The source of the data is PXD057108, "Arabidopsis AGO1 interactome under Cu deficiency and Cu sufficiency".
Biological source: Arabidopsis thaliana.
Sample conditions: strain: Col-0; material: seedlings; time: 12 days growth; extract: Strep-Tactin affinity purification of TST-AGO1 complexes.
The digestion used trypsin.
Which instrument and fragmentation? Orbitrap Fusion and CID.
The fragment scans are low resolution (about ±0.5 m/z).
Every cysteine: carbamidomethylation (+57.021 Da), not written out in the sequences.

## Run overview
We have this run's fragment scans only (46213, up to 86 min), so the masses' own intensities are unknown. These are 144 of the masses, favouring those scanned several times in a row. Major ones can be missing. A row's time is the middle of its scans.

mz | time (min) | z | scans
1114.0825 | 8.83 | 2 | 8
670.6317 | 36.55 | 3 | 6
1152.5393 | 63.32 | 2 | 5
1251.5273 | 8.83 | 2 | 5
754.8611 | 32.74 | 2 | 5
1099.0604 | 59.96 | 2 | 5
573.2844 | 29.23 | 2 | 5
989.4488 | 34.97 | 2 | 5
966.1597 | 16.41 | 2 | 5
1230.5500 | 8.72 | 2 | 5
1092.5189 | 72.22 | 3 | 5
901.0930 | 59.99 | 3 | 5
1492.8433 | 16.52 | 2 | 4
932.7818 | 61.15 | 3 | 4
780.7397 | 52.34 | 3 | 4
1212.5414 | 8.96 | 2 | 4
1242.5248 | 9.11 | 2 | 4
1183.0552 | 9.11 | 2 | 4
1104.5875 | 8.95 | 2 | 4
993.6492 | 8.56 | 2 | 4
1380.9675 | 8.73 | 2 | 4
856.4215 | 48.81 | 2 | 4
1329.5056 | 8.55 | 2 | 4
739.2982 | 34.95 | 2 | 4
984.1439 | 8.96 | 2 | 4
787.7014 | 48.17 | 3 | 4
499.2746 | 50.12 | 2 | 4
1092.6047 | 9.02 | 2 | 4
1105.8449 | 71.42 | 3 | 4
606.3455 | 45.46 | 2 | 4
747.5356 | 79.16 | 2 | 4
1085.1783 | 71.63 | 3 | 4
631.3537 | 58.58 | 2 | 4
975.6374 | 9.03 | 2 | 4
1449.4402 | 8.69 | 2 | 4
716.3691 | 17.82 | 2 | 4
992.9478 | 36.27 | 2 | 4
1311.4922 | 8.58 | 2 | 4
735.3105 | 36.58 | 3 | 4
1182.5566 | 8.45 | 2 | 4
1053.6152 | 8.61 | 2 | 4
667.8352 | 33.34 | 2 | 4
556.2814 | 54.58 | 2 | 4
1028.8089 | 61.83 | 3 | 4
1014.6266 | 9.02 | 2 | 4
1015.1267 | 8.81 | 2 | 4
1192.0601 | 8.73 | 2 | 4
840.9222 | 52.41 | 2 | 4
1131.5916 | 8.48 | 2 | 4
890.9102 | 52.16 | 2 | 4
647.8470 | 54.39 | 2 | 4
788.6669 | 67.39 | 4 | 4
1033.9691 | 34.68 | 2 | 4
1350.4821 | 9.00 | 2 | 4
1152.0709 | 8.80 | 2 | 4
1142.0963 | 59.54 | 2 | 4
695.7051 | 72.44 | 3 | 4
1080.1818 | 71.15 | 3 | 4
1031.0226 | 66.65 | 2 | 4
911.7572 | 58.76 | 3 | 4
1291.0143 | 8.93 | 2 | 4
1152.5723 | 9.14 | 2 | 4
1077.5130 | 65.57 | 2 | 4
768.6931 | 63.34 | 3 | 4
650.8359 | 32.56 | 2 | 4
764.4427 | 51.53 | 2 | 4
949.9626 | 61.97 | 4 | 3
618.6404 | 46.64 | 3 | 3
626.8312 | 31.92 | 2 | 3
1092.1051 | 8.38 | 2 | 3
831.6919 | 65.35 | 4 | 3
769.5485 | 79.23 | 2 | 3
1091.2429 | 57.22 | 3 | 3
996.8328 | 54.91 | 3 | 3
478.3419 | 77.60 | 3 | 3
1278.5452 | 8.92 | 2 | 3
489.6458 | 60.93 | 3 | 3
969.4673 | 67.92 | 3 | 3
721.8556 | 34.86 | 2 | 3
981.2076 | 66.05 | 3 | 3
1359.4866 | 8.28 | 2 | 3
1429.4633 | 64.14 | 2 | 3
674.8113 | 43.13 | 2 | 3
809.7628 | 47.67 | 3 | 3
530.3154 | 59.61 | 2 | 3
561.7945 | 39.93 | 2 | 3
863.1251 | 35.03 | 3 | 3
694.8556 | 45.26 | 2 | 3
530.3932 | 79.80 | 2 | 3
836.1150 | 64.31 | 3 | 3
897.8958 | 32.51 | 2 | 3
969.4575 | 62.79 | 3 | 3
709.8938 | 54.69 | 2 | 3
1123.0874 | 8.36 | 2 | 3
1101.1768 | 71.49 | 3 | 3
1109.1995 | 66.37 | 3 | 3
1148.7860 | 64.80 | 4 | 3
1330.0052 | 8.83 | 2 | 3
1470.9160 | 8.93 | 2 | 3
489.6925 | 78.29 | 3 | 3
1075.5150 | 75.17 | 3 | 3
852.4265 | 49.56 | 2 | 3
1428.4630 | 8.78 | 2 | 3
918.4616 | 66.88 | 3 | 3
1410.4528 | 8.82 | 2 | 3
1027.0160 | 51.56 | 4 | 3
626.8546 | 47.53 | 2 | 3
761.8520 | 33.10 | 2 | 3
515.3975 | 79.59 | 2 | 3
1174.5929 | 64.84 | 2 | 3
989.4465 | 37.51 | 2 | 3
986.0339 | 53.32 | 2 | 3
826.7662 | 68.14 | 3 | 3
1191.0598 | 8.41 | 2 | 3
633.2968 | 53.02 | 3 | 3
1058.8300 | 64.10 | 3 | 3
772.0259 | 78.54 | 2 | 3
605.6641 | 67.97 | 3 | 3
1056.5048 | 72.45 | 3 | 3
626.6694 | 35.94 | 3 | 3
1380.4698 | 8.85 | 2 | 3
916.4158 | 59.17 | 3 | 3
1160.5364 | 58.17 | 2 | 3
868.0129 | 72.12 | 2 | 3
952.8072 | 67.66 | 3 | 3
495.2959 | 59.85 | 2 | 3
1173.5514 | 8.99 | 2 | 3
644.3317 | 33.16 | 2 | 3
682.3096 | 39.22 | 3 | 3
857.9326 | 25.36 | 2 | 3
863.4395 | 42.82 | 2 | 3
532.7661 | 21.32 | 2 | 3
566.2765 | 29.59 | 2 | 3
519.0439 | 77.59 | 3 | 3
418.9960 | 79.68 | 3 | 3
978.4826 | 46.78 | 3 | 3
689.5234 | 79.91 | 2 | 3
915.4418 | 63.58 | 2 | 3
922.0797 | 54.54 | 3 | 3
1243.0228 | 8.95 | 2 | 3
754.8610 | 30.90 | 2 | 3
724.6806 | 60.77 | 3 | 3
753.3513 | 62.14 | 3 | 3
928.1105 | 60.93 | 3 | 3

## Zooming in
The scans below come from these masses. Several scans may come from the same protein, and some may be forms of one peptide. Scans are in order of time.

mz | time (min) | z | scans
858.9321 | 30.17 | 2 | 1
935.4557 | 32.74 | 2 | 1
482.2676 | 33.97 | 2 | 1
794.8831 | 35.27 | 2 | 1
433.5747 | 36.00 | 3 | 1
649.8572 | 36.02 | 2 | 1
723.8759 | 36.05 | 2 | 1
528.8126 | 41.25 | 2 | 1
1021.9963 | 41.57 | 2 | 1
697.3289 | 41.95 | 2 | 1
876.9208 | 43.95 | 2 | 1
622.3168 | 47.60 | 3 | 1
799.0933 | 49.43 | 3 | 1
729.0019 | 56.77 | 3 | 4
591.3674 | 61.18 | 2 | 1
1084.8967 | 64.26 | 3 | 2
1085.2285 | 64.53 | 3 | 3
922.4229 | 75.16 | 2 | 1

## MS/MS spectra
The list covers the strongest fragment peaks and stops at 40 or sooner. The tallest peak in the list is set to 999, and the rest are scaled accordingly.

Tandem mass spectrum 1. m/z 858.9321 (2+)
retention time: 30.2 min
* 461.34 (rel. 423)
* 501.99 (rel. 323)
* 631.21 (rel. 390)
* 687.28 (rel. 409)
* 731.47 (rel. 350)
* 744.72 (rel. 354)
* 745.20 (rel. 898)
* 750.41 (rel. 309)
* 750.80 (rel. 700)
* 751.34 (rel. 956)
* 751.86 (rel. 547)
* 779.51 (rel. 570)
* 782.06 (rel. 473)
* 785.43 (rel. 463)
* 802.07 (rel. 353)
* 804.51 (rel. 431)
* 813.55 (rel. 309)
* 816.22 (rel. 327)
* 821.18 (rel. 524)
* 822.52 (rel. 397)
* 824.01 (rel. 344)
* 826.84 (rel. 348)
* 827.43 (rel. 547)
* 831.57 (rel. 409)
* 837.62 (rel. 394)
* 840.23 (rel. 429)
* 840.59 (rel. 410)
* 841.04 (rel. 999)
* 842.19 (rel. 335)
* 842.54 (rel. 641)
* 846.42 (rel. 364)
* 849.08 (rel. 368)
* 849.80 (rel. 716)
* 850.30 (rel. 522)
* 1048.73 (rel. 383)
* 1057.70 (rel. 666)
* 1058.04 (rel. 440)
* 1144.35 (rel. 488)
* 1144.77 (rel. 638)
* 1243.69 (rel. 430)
Peak annotations: 687.28 y15++ | 831.57 b9 | 849.80 prec-H2O++ | 1057.70 y12 | 1144.77 y13 | 1243.69 y14
Peptide candidates:
1. KSEEVSGGGEAVAAVGNR: fairly high, 90%

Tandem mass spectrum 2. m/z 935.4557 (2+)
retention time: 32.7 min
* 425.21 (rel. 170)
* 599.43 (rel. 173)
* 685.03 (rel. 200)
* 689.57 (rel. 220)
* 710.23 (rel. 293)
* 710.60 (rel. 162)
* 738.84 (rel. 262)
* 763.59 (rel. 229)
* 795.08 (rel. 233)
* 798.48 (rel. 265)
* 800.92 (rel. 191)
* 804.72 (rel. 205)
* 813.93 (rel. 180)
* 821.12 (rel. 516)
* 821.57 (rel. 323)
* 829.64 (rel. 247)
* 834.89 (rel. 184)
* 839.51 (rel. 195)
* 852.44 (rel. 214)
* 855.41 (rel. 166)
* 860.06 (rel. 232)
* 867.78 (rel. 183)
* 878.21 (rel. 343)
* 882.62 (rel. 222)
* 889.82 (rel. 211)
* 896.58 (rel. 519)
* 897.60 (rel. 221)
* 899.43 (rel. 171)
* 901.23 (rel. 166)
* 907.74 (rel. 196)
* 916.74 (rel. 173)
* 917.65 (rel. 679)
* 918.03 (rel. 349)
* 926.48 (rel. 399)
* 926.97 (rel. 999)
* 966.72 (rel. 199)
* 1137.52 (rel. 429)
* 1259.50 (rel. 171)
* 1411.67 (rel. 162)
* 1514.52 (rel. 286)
Peak annotations: 599.43 y6 | 710.60 y7-H2O | 829.64 y8 | 926.48 prec-H2O++ | 966.72 y9 | 1137.52 y11
Peptide candidates:
1. SSTTNELGNHTEAGNPLK: low, 60%

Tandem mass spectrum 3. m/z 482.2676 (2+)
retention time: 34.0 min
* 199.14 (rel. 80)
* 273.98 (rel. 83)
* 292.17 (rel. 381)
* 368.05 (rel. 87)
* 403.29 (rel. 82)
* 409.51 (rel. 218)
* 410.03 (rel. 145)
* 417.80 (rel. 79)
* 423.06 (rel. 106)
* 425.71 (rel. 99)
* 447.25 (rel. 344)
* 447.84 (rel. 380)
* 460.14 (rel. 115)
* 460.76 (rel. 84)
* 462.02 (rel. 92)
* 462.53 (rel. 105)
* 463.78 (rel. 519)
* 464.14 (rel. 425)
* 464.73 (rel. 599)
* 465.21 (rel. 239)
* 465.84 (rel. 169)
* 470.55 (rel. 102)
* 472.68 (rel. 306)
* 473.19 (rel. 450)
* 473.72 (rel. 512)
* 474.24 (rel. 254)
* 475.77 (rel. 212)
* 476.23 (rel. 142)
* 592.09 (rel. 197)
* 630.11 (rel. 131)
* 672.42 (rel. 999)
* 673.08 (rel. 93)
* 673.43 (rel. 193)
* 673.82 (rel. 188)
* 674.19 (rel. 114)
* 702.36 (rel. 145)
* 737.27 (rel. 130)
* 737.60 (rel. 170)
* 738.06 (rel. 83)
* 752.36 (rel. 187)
Peak annotations: nothing assigned
Peptide candidates: no reliable match

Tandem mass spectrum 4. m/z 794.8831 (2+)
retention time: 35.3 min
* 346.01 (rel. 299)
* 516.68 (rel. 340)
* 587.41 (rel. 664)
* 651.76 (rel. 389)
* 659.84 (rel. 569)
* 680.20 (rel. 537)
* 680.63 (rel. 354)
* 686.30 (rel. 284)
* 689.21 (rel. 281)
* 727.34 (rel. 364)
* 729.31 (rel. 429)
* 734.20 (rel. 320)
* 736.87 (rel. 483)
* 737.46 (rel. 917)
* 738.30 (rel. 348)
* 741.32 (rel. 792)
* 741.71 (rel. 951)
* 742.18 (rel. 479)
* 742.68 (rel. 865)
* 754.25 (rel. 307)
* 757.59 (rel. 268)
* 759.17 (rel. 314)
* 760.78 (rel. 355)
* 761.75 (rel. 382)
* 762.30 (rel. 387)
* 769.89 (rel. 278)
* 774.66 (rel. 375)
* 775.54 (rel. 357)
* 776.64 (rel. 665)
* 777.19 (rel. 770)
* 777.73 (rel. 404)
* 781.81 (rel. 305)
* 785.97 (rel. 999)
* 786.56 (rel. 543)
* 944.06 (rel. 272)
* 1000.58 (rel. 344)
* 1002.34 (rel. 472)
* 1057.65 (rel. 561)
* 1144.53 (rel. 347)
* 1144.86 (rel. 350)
Peak annotations: 346.01 b3 or y3 | 587.41 y6 | 686.30 y7 | 757.59 y8 | 785.97 prec-H2O++ | 1000.58 y11 | 1002.34 b11 | 1057.65 y12 | 1144.86 y13
Peptide candidates:
1. SEEVSGGGEAVAAVGNR: high, 99%

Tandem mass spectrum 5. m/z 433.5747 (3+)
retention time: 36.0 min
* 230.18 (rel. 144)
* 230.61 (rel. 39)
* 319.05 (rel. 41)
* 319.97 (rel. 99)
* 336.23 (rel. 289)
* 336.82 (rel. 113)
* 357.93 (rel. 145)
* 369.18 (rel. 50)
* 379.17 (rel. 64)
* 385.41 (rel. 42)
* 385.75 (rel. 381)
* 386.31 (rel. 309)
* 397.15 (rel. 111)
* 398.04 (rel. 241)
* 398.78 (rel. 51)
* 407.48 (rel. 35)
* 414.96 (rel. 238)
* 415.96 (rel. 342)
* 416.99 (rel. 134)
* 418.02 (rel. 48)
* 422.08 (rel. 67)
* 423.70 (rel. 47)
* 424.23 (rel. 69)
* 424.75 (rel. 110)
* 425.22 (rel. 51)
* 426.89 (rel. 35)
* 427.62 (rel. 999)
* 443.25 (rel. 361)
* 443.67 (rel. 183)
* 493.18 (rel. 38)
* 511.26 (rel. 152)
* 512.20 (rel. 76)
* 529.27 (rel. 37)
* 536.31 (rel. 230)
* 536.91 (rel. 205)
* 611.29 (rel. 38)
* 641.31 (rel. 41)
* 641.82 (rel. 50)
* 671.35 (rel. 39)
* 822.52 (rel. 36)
Peak annotations: 230.18 y4++ | 336.23 y6++ | 357.93 y10+++ | 385.75 y7++ | 397.15 b4-NH3 | 427.62 prec-H2O+++ | 443.25 y8++ | 511.26 b5-H2O | 529.27 b5 | 536.31 y10++ | 611.29 b6-NH3 | 671.35 y6
Peptide candidates:
1. QVSVDVPDVKGR: high, 99%

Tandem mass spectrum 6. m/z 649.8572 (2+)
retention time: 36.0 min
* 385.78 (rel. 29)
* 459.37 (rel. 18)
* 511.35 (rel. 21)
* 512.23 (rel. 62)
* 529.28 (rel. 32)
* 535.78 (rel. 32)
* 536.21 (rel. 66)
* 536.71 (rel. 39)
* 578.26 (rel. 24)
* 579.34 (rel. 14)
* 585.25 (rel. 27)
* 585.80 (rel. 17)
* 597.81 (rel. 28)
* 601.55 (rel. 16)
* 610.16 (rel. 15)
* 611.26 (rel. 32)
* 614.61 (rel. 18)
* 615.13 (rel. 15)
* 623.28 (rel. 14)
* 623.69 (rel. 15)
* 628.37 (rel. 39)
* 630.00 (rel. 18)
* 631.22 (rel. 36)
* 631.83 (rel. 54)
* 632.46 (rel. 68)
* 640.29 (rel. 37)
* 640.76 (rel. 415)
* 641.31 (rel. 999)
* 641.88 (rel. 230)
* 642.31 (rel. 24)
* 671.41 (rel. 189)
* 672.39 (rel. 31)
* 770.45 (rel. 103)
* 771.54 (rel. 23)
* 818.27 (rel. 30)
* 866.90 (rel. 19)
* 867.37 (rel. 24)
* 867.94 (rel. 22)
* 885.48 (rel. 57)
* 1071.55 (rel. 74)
The same neutral mass as scan 5, at another charge and at about the same time. Shared peaks include scan 5's b5, y6, y7++ and y10++.
Peak annotations: 385.78 y7++ | 459.37 y4 | 511.35 b5-H2O | 512.23 b5-NH3 | 529.28 b5 | 536.21 y10++ | 611.26 b6-NH3 | 628.37 b6 | 640.76 prec-H2O++ | 671.41 y6 | 672.39 y6 13C | 770.45 y7 | 771.54 y7 13C | 885.48 y8 | 1071.55 y10
Peptide candidates:
1. QVSVDVPDVKGR: high, 99%

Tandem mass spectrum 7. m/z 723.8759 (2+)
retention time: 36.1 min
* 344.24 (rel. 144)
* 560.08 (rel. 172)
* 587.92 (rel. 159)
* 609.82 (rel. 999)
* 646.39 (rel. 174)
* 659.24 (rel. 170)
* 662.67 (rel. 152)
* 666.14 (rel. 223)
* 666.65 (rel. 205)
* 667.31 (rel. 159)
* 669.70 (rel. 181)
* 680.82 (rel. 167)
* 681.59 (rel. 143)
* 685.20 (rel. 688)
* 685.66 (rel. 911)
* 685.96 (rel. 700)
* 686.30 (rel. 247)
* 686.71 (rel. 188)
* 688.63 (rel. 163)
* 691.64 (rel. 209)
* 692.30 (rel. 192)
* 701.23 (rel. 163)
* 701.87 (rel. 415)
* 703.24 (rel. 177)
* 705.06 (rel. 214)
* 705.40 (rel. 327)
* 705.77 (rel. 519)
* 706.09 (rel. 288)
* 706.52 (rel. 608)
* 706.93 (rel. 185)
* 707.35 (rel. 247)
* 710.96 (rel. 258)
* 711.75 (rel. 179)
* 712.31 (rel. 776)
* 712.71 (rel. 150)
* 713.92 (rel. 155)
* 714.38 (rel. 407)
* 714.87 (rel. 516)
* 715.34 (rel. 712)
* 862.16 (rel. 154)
Peak annotations: 646.39 y6 | 714.87 prec-H2O++ | 862.16 y8
Peptide candidates:
1. KTELLTDEADGVR: low, 60%

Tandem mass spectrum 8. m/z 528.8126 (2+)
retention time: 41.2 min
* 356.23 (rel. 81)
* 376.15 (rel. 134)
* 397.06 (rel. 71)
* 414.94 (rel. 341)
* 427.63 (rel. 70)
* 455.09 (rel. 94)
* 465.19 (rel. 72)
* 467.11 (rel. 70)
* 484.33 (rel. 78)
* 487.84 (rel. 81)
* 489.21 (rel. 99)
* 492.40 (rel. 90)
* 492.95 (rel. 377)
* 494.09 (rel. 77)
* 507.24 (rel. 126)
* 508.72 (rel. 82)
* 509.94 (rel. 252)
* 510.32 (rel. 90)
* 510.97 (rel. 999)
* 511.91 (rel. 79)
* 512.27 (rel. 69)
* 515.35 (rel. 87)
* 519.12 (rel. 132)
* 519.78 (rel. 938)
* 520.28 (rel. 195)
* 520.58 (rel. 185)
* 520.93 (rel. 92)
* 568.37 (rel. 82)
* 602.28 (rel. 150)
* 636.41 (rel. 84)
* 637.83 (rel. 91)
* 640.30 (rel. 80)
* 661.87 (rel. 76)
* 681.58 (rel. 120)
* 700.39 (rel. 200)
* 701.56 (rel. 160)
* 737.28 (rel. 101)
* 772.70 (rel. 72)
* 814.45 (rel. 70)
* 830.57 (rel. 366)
Peak annotations: 356.23 b5 | 376.15 y3 | 455.09 b6 | 489.21 y4 | 519.78 prec-H2O++ | 568.37 b7 | 602.28 y5 | 681.58 b8
Peptide candidates:
1. VGGAAVLLSNR: high, 99%

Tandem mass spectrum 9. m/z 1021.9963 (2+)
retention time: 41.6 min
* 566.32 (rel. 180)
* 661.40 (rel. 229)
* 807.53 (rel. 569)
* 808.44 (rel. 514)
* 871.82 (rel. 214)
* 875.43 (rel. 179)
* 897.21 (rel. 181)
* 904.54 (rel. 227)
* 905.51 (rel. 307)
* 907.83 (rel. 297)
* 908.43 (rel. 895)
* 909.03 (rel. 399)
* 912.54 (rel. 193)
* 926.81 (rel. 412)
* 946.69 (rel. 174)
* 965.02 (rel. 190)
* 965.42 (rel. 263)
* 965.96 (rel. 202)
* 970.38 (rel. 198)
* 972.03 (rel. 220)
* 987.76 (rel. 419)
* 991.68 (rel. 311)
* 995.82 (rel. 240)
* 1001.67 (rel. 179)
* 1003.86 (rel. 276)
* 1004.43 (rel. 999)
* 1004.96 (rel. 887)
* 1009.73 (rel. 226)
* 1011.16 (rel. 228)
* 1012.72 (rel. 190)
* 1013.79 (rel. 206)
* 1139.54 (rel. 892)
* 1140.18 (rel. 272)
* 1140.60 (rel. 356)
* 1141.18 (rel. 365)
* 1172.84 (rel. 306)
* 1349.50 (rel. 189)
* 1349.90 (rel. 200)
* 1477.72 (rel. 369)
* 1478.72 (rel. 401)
Peak annotations: 566.32 y5 | 807.53 y7 | 904.54 y8 | 905.51 b20++ | 1139.54 b14 | 1172.84 y11 | 1477.72 b17 | 1478.72 b17 13C
Peptide candidates:
1. RSGGGMGGPGGPGNPLQFGQSK: fairly high, 90%

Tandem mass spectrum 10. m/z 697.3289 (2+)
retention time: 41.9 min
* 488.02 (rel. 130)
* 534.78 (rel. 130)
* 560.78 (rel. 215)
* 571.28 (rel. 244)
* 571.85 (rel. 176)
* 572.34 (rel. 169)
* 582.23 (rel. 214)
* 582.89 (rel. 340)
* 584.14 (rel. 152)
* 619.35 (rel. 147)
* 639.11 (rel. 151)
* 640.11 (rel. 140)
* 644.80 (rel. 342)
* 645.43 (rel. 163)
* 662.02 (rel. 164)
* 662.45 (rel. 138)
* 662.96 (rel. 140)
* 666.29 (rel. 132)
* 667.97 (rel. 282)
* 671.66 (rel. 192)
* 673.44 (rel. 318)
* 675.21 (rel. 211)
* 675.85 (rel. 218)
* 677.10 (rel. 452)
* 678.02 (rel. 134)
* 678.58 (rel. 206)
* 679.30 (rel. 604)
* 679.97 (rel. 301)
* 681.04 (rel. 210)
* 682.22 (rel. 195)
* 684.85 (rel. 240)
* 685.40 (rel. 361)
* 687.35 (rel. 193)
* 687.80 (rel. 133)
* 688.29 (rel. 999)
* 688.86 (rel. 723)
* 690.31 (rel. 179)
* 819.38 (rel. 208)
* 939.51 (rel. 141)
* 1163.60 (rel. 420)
Peak annotations: 488.02 y4 | 582.23 y10++ | 619.35 y5 | 687.35 b6-NH3 | 688.29 prec-H2O++ | 690.31 y6 | 819.38 y7 | 1163.60 y10
Peptide candidates:
1. VMTNEEAMEIAR: fairly high, 90%

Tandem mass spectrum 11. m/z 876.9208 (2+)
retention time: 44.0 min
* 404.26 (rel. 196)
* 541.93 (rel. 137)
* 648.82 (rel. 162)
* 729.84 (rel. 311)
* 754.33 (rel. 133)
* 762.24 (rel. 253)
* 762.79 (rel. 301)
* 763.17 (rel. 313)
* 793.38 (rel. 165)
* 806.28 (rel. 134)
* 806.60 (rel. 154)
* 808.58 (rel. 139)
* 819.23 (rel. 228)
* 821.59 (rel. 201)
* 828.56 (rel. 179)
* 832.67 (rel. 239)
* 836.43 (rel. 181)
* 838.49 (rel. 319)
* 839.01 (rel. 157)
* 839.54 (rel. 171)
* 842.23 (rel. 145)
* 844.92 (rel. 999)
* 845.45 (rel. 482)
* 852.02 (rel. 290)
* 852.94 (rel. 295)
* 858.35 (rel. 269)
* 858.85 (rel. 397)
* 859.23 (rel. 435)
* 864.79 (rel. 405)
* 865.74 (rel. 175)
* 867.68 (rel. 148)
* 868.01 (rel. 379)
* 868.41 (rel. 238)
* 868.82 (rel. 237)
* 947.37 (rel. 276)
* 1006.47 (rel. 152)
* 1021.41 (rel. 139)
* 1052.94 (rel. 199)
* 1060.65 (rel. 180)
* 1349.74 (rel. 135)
Peak annotations: 404.26 y4 | 754.33 b14++ | 806.60 b7 | 858.35 y8-H2O | 868.01 prec-H2O++ | 947.37 y9 | 1006.47 b9 | 1060.65 y10 | 1349.74 b12
Peptide candidates:
1. NSM(+15.99)SEKLAEDIDSAVK: fairly high, 90%

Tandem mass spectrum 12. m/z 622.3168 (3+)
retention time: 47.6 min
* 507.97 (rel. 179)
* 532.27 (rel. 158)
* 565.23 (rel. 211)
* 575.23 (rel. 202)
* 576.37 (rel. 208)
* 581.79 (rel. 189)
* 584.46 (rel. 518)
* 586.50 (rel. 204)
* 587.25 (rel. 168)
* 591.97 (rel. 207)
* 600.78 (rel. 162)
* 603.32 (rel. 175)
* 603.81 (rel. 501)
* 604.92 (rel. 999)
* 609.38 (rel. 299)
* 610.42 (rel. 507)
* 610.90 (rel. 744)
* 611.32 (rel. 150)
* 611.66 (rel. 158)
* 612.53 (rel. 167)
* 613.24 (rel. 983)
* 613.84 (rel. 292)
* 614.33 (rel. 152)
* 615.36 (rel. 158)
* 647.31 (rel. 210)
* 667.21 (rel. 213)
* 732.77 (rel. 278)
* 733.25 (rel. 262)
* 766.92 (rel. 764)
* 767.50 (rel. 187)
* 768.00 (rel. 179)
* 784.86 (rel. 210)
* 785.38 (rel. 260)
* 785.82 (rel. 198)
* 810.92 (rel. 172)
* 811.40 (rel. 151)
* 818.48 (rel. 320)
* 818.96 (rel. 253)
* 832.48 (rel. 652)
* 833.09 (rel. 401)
Peak annotations: 532.27 y5 | 584.46 y16+++ | 647.31 y6 | 667.21 b12++ | 766.92 y14++ | 832.48 y15++
Peptide candidates:
1. NSMSEKLAEDIDSAVKK: fairly high, 90%

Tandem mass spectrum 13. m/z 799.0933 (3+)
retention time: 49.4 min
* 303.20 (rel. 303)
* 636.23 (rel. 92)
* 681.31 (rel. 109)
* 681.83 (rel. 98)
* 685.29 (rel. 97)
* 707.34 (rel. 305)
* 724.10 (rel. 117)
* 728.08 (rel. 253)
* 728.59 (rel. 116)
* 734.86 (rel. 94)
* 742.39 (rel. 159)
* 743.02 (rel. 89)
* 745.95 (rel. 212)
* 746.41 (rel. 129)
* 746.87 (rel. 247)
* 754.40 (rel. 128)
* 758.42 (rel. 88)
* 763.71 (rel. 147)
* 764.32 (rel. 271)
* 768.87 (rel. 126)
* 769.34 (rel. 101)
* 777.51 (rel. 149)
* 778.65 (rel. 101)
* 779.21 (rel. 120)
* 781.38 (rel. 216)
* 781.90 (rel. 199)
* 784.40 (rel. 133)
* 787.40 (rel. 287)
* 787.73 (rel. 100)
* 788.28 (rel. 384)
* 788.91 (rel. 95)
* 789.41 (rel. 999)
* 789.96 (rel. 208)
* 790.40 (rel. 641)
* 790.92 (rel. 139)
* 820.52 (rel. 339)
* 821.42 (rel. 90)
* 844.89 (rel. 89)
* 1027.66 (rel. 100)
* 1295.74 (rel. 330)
Peak annotations: 303.20 y2 | 681.31 b11++ | 685.29 y16+++ or a6 | 707.34 y5 | 728.08 y17+++ | 788.28 b13++ | 820.52 y6 | 821.42 y6 13C | 844.89 b14++
Peptide candidates:
1. TLKQLENYKNETILFEQQR: low, 60%

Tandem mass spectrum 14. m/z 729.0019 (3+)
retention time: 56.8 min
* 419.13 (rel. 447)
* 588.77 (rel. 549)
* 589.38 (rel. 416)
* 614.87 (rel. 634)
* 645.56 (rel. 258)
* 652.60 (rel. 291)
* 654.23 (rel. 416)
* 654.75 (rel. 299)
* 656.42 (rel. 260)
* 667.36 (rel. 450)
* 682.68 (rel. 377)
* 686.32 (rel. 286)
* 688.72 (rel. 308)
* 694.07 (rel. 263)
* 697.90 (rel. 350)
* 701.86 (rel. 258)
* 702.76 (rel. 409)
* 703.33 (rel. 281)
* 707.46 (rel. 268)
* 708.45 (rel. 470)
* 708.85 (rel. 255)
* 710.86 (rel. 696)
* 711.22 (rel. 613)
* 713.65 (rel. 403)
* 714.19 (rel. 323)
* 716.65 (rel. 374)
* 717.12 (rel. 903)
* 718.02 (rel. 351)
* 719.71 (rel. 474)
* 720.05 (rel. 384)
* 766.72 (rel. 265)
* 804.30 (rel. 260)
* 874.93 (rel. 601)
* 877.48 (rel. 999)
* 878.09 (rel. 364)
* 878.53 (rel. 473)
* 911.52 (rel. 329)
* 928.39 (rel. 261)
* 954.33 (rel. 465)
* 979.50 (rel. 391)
Peak annotations: nothing assigned
Peptide candidates: unknown

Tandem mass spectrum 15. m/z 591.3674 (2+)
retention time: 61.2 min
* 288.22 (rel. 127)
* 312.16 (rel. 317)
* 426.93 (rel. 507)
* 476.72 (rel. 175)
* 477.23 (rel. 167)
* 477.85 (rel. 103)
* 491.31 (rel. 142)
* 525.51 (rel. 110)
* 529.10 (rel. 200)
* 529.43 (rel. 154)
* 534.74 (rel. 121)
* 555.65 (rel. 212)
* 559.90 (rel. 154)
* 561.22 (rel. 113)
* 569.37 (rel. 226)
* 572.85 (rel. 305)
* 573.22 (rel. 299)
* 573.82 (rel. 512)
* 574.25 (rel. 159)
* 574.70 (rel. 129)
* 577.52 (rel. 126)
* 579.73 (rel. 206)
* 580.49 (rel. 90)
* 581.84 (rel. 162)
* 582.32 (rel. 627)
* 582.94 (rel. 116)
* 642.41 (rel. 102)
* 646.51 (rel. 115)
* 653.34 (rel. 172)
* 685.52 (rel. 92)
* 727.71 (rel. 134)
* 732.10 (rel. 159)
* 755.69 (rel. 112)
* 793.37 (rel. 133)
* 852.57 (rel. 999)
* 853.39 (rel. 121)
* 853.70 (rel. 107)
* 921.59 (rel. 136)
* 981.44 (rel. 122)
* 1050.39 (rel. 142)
Peak annotations: 288.22 y2 | 312.16 b3-H2O | 426.93 y7++ | 491.31 y8++ | 529.10 y4 | 534.74 y9++ | 582.32 prec-H2O++ | 642.41 y5 | 653.34 b6 | 755.69 y6 | 852.57 y7 | 853.39 y7 13C | 981.44 y8
Peptide candidates:
1. ISEPLIQILR: high, 98%

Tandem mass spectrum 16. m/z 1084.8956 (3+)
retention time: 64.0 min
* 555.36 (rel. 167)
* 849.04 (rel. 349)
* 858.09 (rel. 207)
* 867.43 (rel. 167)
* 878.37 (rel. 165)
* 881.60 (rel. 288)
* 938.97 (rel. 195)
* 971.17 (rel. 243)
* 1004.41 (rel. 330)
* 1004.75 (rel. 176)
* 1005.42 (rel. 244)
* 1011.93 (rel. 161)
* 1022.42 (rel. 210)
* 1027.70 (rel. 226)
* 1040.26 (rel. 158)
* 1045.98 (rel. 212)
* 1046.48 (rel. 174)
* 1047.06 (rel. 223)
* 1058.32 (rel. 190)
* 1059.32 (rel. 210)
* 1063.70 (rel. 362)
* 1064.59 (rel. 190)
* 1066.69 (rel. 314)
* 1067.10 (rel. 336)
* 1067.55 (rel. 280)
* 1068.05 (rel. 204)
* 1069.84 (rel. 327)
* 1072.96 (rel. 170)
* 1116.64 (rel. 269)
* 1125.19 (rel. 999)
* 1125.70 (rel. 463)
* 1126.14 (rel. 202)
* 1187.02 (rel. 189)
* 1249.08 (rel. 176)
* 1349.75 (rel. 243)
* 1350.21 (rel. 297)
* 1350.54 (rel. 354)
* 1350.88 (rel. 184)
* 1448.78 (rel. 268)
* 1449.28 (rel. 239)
Peak annotations: 555.36 y6 | 849.04 b15++ | 881.60 y10 | 1004.41 b9 | 1125.19 y23++ | 1187.02 b22++ | 1349.75 b26++ | 1448.78 b28++
Peptide candidates:
1. AILSEFTEIPPENRVPSSTTTTPASAPTPAAV: low, 60%

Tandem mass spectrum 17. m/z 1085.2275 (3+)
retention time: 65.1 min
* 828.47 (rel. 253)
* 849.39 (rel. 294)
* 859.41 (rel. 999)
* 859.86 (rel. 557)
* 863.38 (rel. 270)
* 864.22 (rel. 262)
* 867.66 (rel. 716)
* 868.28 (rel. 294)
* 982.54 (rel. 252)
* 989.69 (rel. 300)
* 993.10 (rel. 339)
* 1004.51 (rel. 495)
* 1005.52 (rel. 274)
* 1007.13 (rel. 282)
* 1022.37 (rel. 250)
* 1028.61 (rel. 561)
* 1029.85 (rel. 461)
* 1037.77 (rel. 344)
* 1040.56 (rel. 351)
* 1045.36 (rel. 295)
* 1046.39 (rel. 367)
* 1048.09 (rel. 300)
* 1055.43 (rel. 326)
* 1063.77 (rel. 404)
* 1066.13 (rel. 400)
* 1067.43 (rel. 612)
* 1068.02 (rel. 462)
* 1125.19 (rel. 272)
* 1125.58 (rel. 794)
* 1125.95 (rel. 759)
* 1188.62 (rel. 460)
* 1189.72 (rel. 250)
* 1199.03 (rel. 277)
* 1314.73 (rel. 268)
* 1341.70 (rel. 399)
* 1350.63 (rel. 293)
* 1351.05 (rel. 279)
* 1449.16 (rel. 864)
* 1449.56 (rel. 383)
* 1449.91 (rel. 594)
Peak annotations: 849.39 b15++ | 863.38 y10-H2O or a8 | 982.54 y11 | 1004.51 b9 | 1005.52 b9 13C | 1028.61 y21++ | 1125.58 y23++ | 1314.73 b25++ | 1350.63 b26++ | 1449.16 b28++
Peptide candidates:
1. AILSEFTEIPPEN(+0.98)RVPSSTTTTPASAPTPAAV: very low, 30%
2. AILSEFTEIPPENRVPSSTTTTPASAPTPAAV at M+1: very low, 25%
Deamidation and a 13C precursor both add about 1 Da.

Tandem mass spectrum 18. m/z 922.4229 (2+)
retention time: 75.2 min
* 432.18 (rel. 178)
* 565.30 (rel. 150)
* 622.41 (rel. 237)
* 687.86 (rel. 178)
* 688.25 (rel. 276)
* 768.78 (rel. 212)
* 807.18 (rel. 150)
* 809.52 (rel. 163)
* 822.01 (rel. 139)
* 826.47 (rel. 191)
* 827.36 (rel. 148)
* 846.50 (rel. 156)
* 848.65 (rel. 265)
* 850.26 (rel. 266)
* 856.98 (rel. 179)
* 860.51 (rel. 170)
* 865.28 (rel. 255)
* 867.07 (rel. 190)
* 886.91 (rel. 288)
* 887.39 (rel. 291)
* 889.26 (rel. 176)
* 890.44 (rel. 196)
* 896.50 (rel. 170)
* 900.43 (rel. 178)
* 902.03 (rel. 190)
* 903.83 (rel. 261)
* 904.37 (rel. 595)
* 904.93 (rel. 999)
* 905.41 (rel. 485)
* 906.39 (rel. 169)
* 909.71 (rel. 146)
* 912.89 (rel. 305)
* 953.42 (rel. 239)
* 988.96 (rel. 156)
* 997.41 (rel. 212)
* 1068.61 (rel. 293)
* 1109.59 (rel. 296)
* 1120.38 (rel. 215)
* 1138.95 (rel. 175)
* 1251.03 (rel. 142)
Peak annotations: 432.18 y4 | 565.30 b4 | 622.41 b5 | 846.50 y8-NH3 | 850.26 b7 | 1068.61 b9 | 1109.59 y10
Peptide candidates:
1. (+42.01)-MDYLGIDMSCAIGSLR: fairly high, 90%

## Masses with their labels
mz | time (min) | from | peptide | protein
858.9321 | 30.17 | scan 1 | KSEEVSGGGEAVAAVGNR | At1g18030
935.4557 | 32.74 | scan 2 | SSTTNELGNHTEAGNPLK (uncertain) | At1g18030, if the peptide is right
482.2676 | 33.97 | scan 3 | not assigned | -
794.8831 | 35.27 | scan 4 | SEEVSGGGEAVAAVGNR | At1g18030
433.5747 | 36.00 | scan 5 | QVSVDVPDVKGR | FTSH2 (or a close relative)
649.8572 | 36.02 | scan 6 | QVSVDVPDVKGR | FTSH2 (or a close relative)
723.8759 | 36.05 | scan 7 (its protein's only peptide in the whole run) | KTELLTDEADGVR (uncertain) | SSL4, if the peptide is right (rests on one peptide)
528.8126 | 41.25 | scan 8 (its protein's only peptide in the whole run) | VGGAAVLLSNR | KCS8 (rests on one peptide)
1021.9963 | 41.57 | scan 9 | RSGGGMGGPGGPGNPLQFGQSK | FTSH2
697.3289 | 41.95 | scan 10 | VMTNEEAMEIAR | At1g22280
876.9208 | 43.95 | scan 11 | NSM(+15.99)SEKLAEDIDSAVK | FTSH2
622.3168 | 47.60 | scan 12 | NSMSEKLAEDIDSAVKK | FTSH2
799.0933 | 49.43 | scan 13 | TLKQLENYKNETILFEQQR (uncertain) | atpF, if the peptide is right
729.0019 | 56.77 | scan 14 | not assigned | -
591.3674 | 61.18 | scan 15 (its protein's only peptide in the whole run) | ISEPLIQILR | DUF2062 domain-containing protein (A0A654EF19) (rests on one peptide)
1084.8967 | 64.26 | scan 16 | AILSEFTEIPPENRVPSSTTTTPASAPTPAAV (uncertain) | FTSH2, if the peptide is right
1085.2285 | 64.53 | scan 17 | AILSEFTEIPPEN(+0.98)RVPSSTTTTPASAPTPAAV (only a guess) | FTSH2, if the peptide is right
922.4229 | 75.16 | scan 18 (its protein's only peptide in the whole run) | (+42.01)-MDYLGIDMSCAIGSLR | At4g07390 (rests on one peptide)

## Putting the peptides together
- Scans 1 and 4: 2 peptides of Probable protein phosphatase 2C 8 (At1g18030, Q9LMT1). These scans cover residues 37-54 of its 351 residues. Scan 2 may belong here too.
- Scans 5, 6, 9, 11 and 12: 4 peptides of ATP-dependent zinc metalloprotease FTSH 2, chloroplastic (FTSH2, O80860). These scans cover residues 192-213, 391-402 and 608-624 of its 695 residues. 1 of the peptides could also come from a close relative. Scans 16 and 17 may belong here too.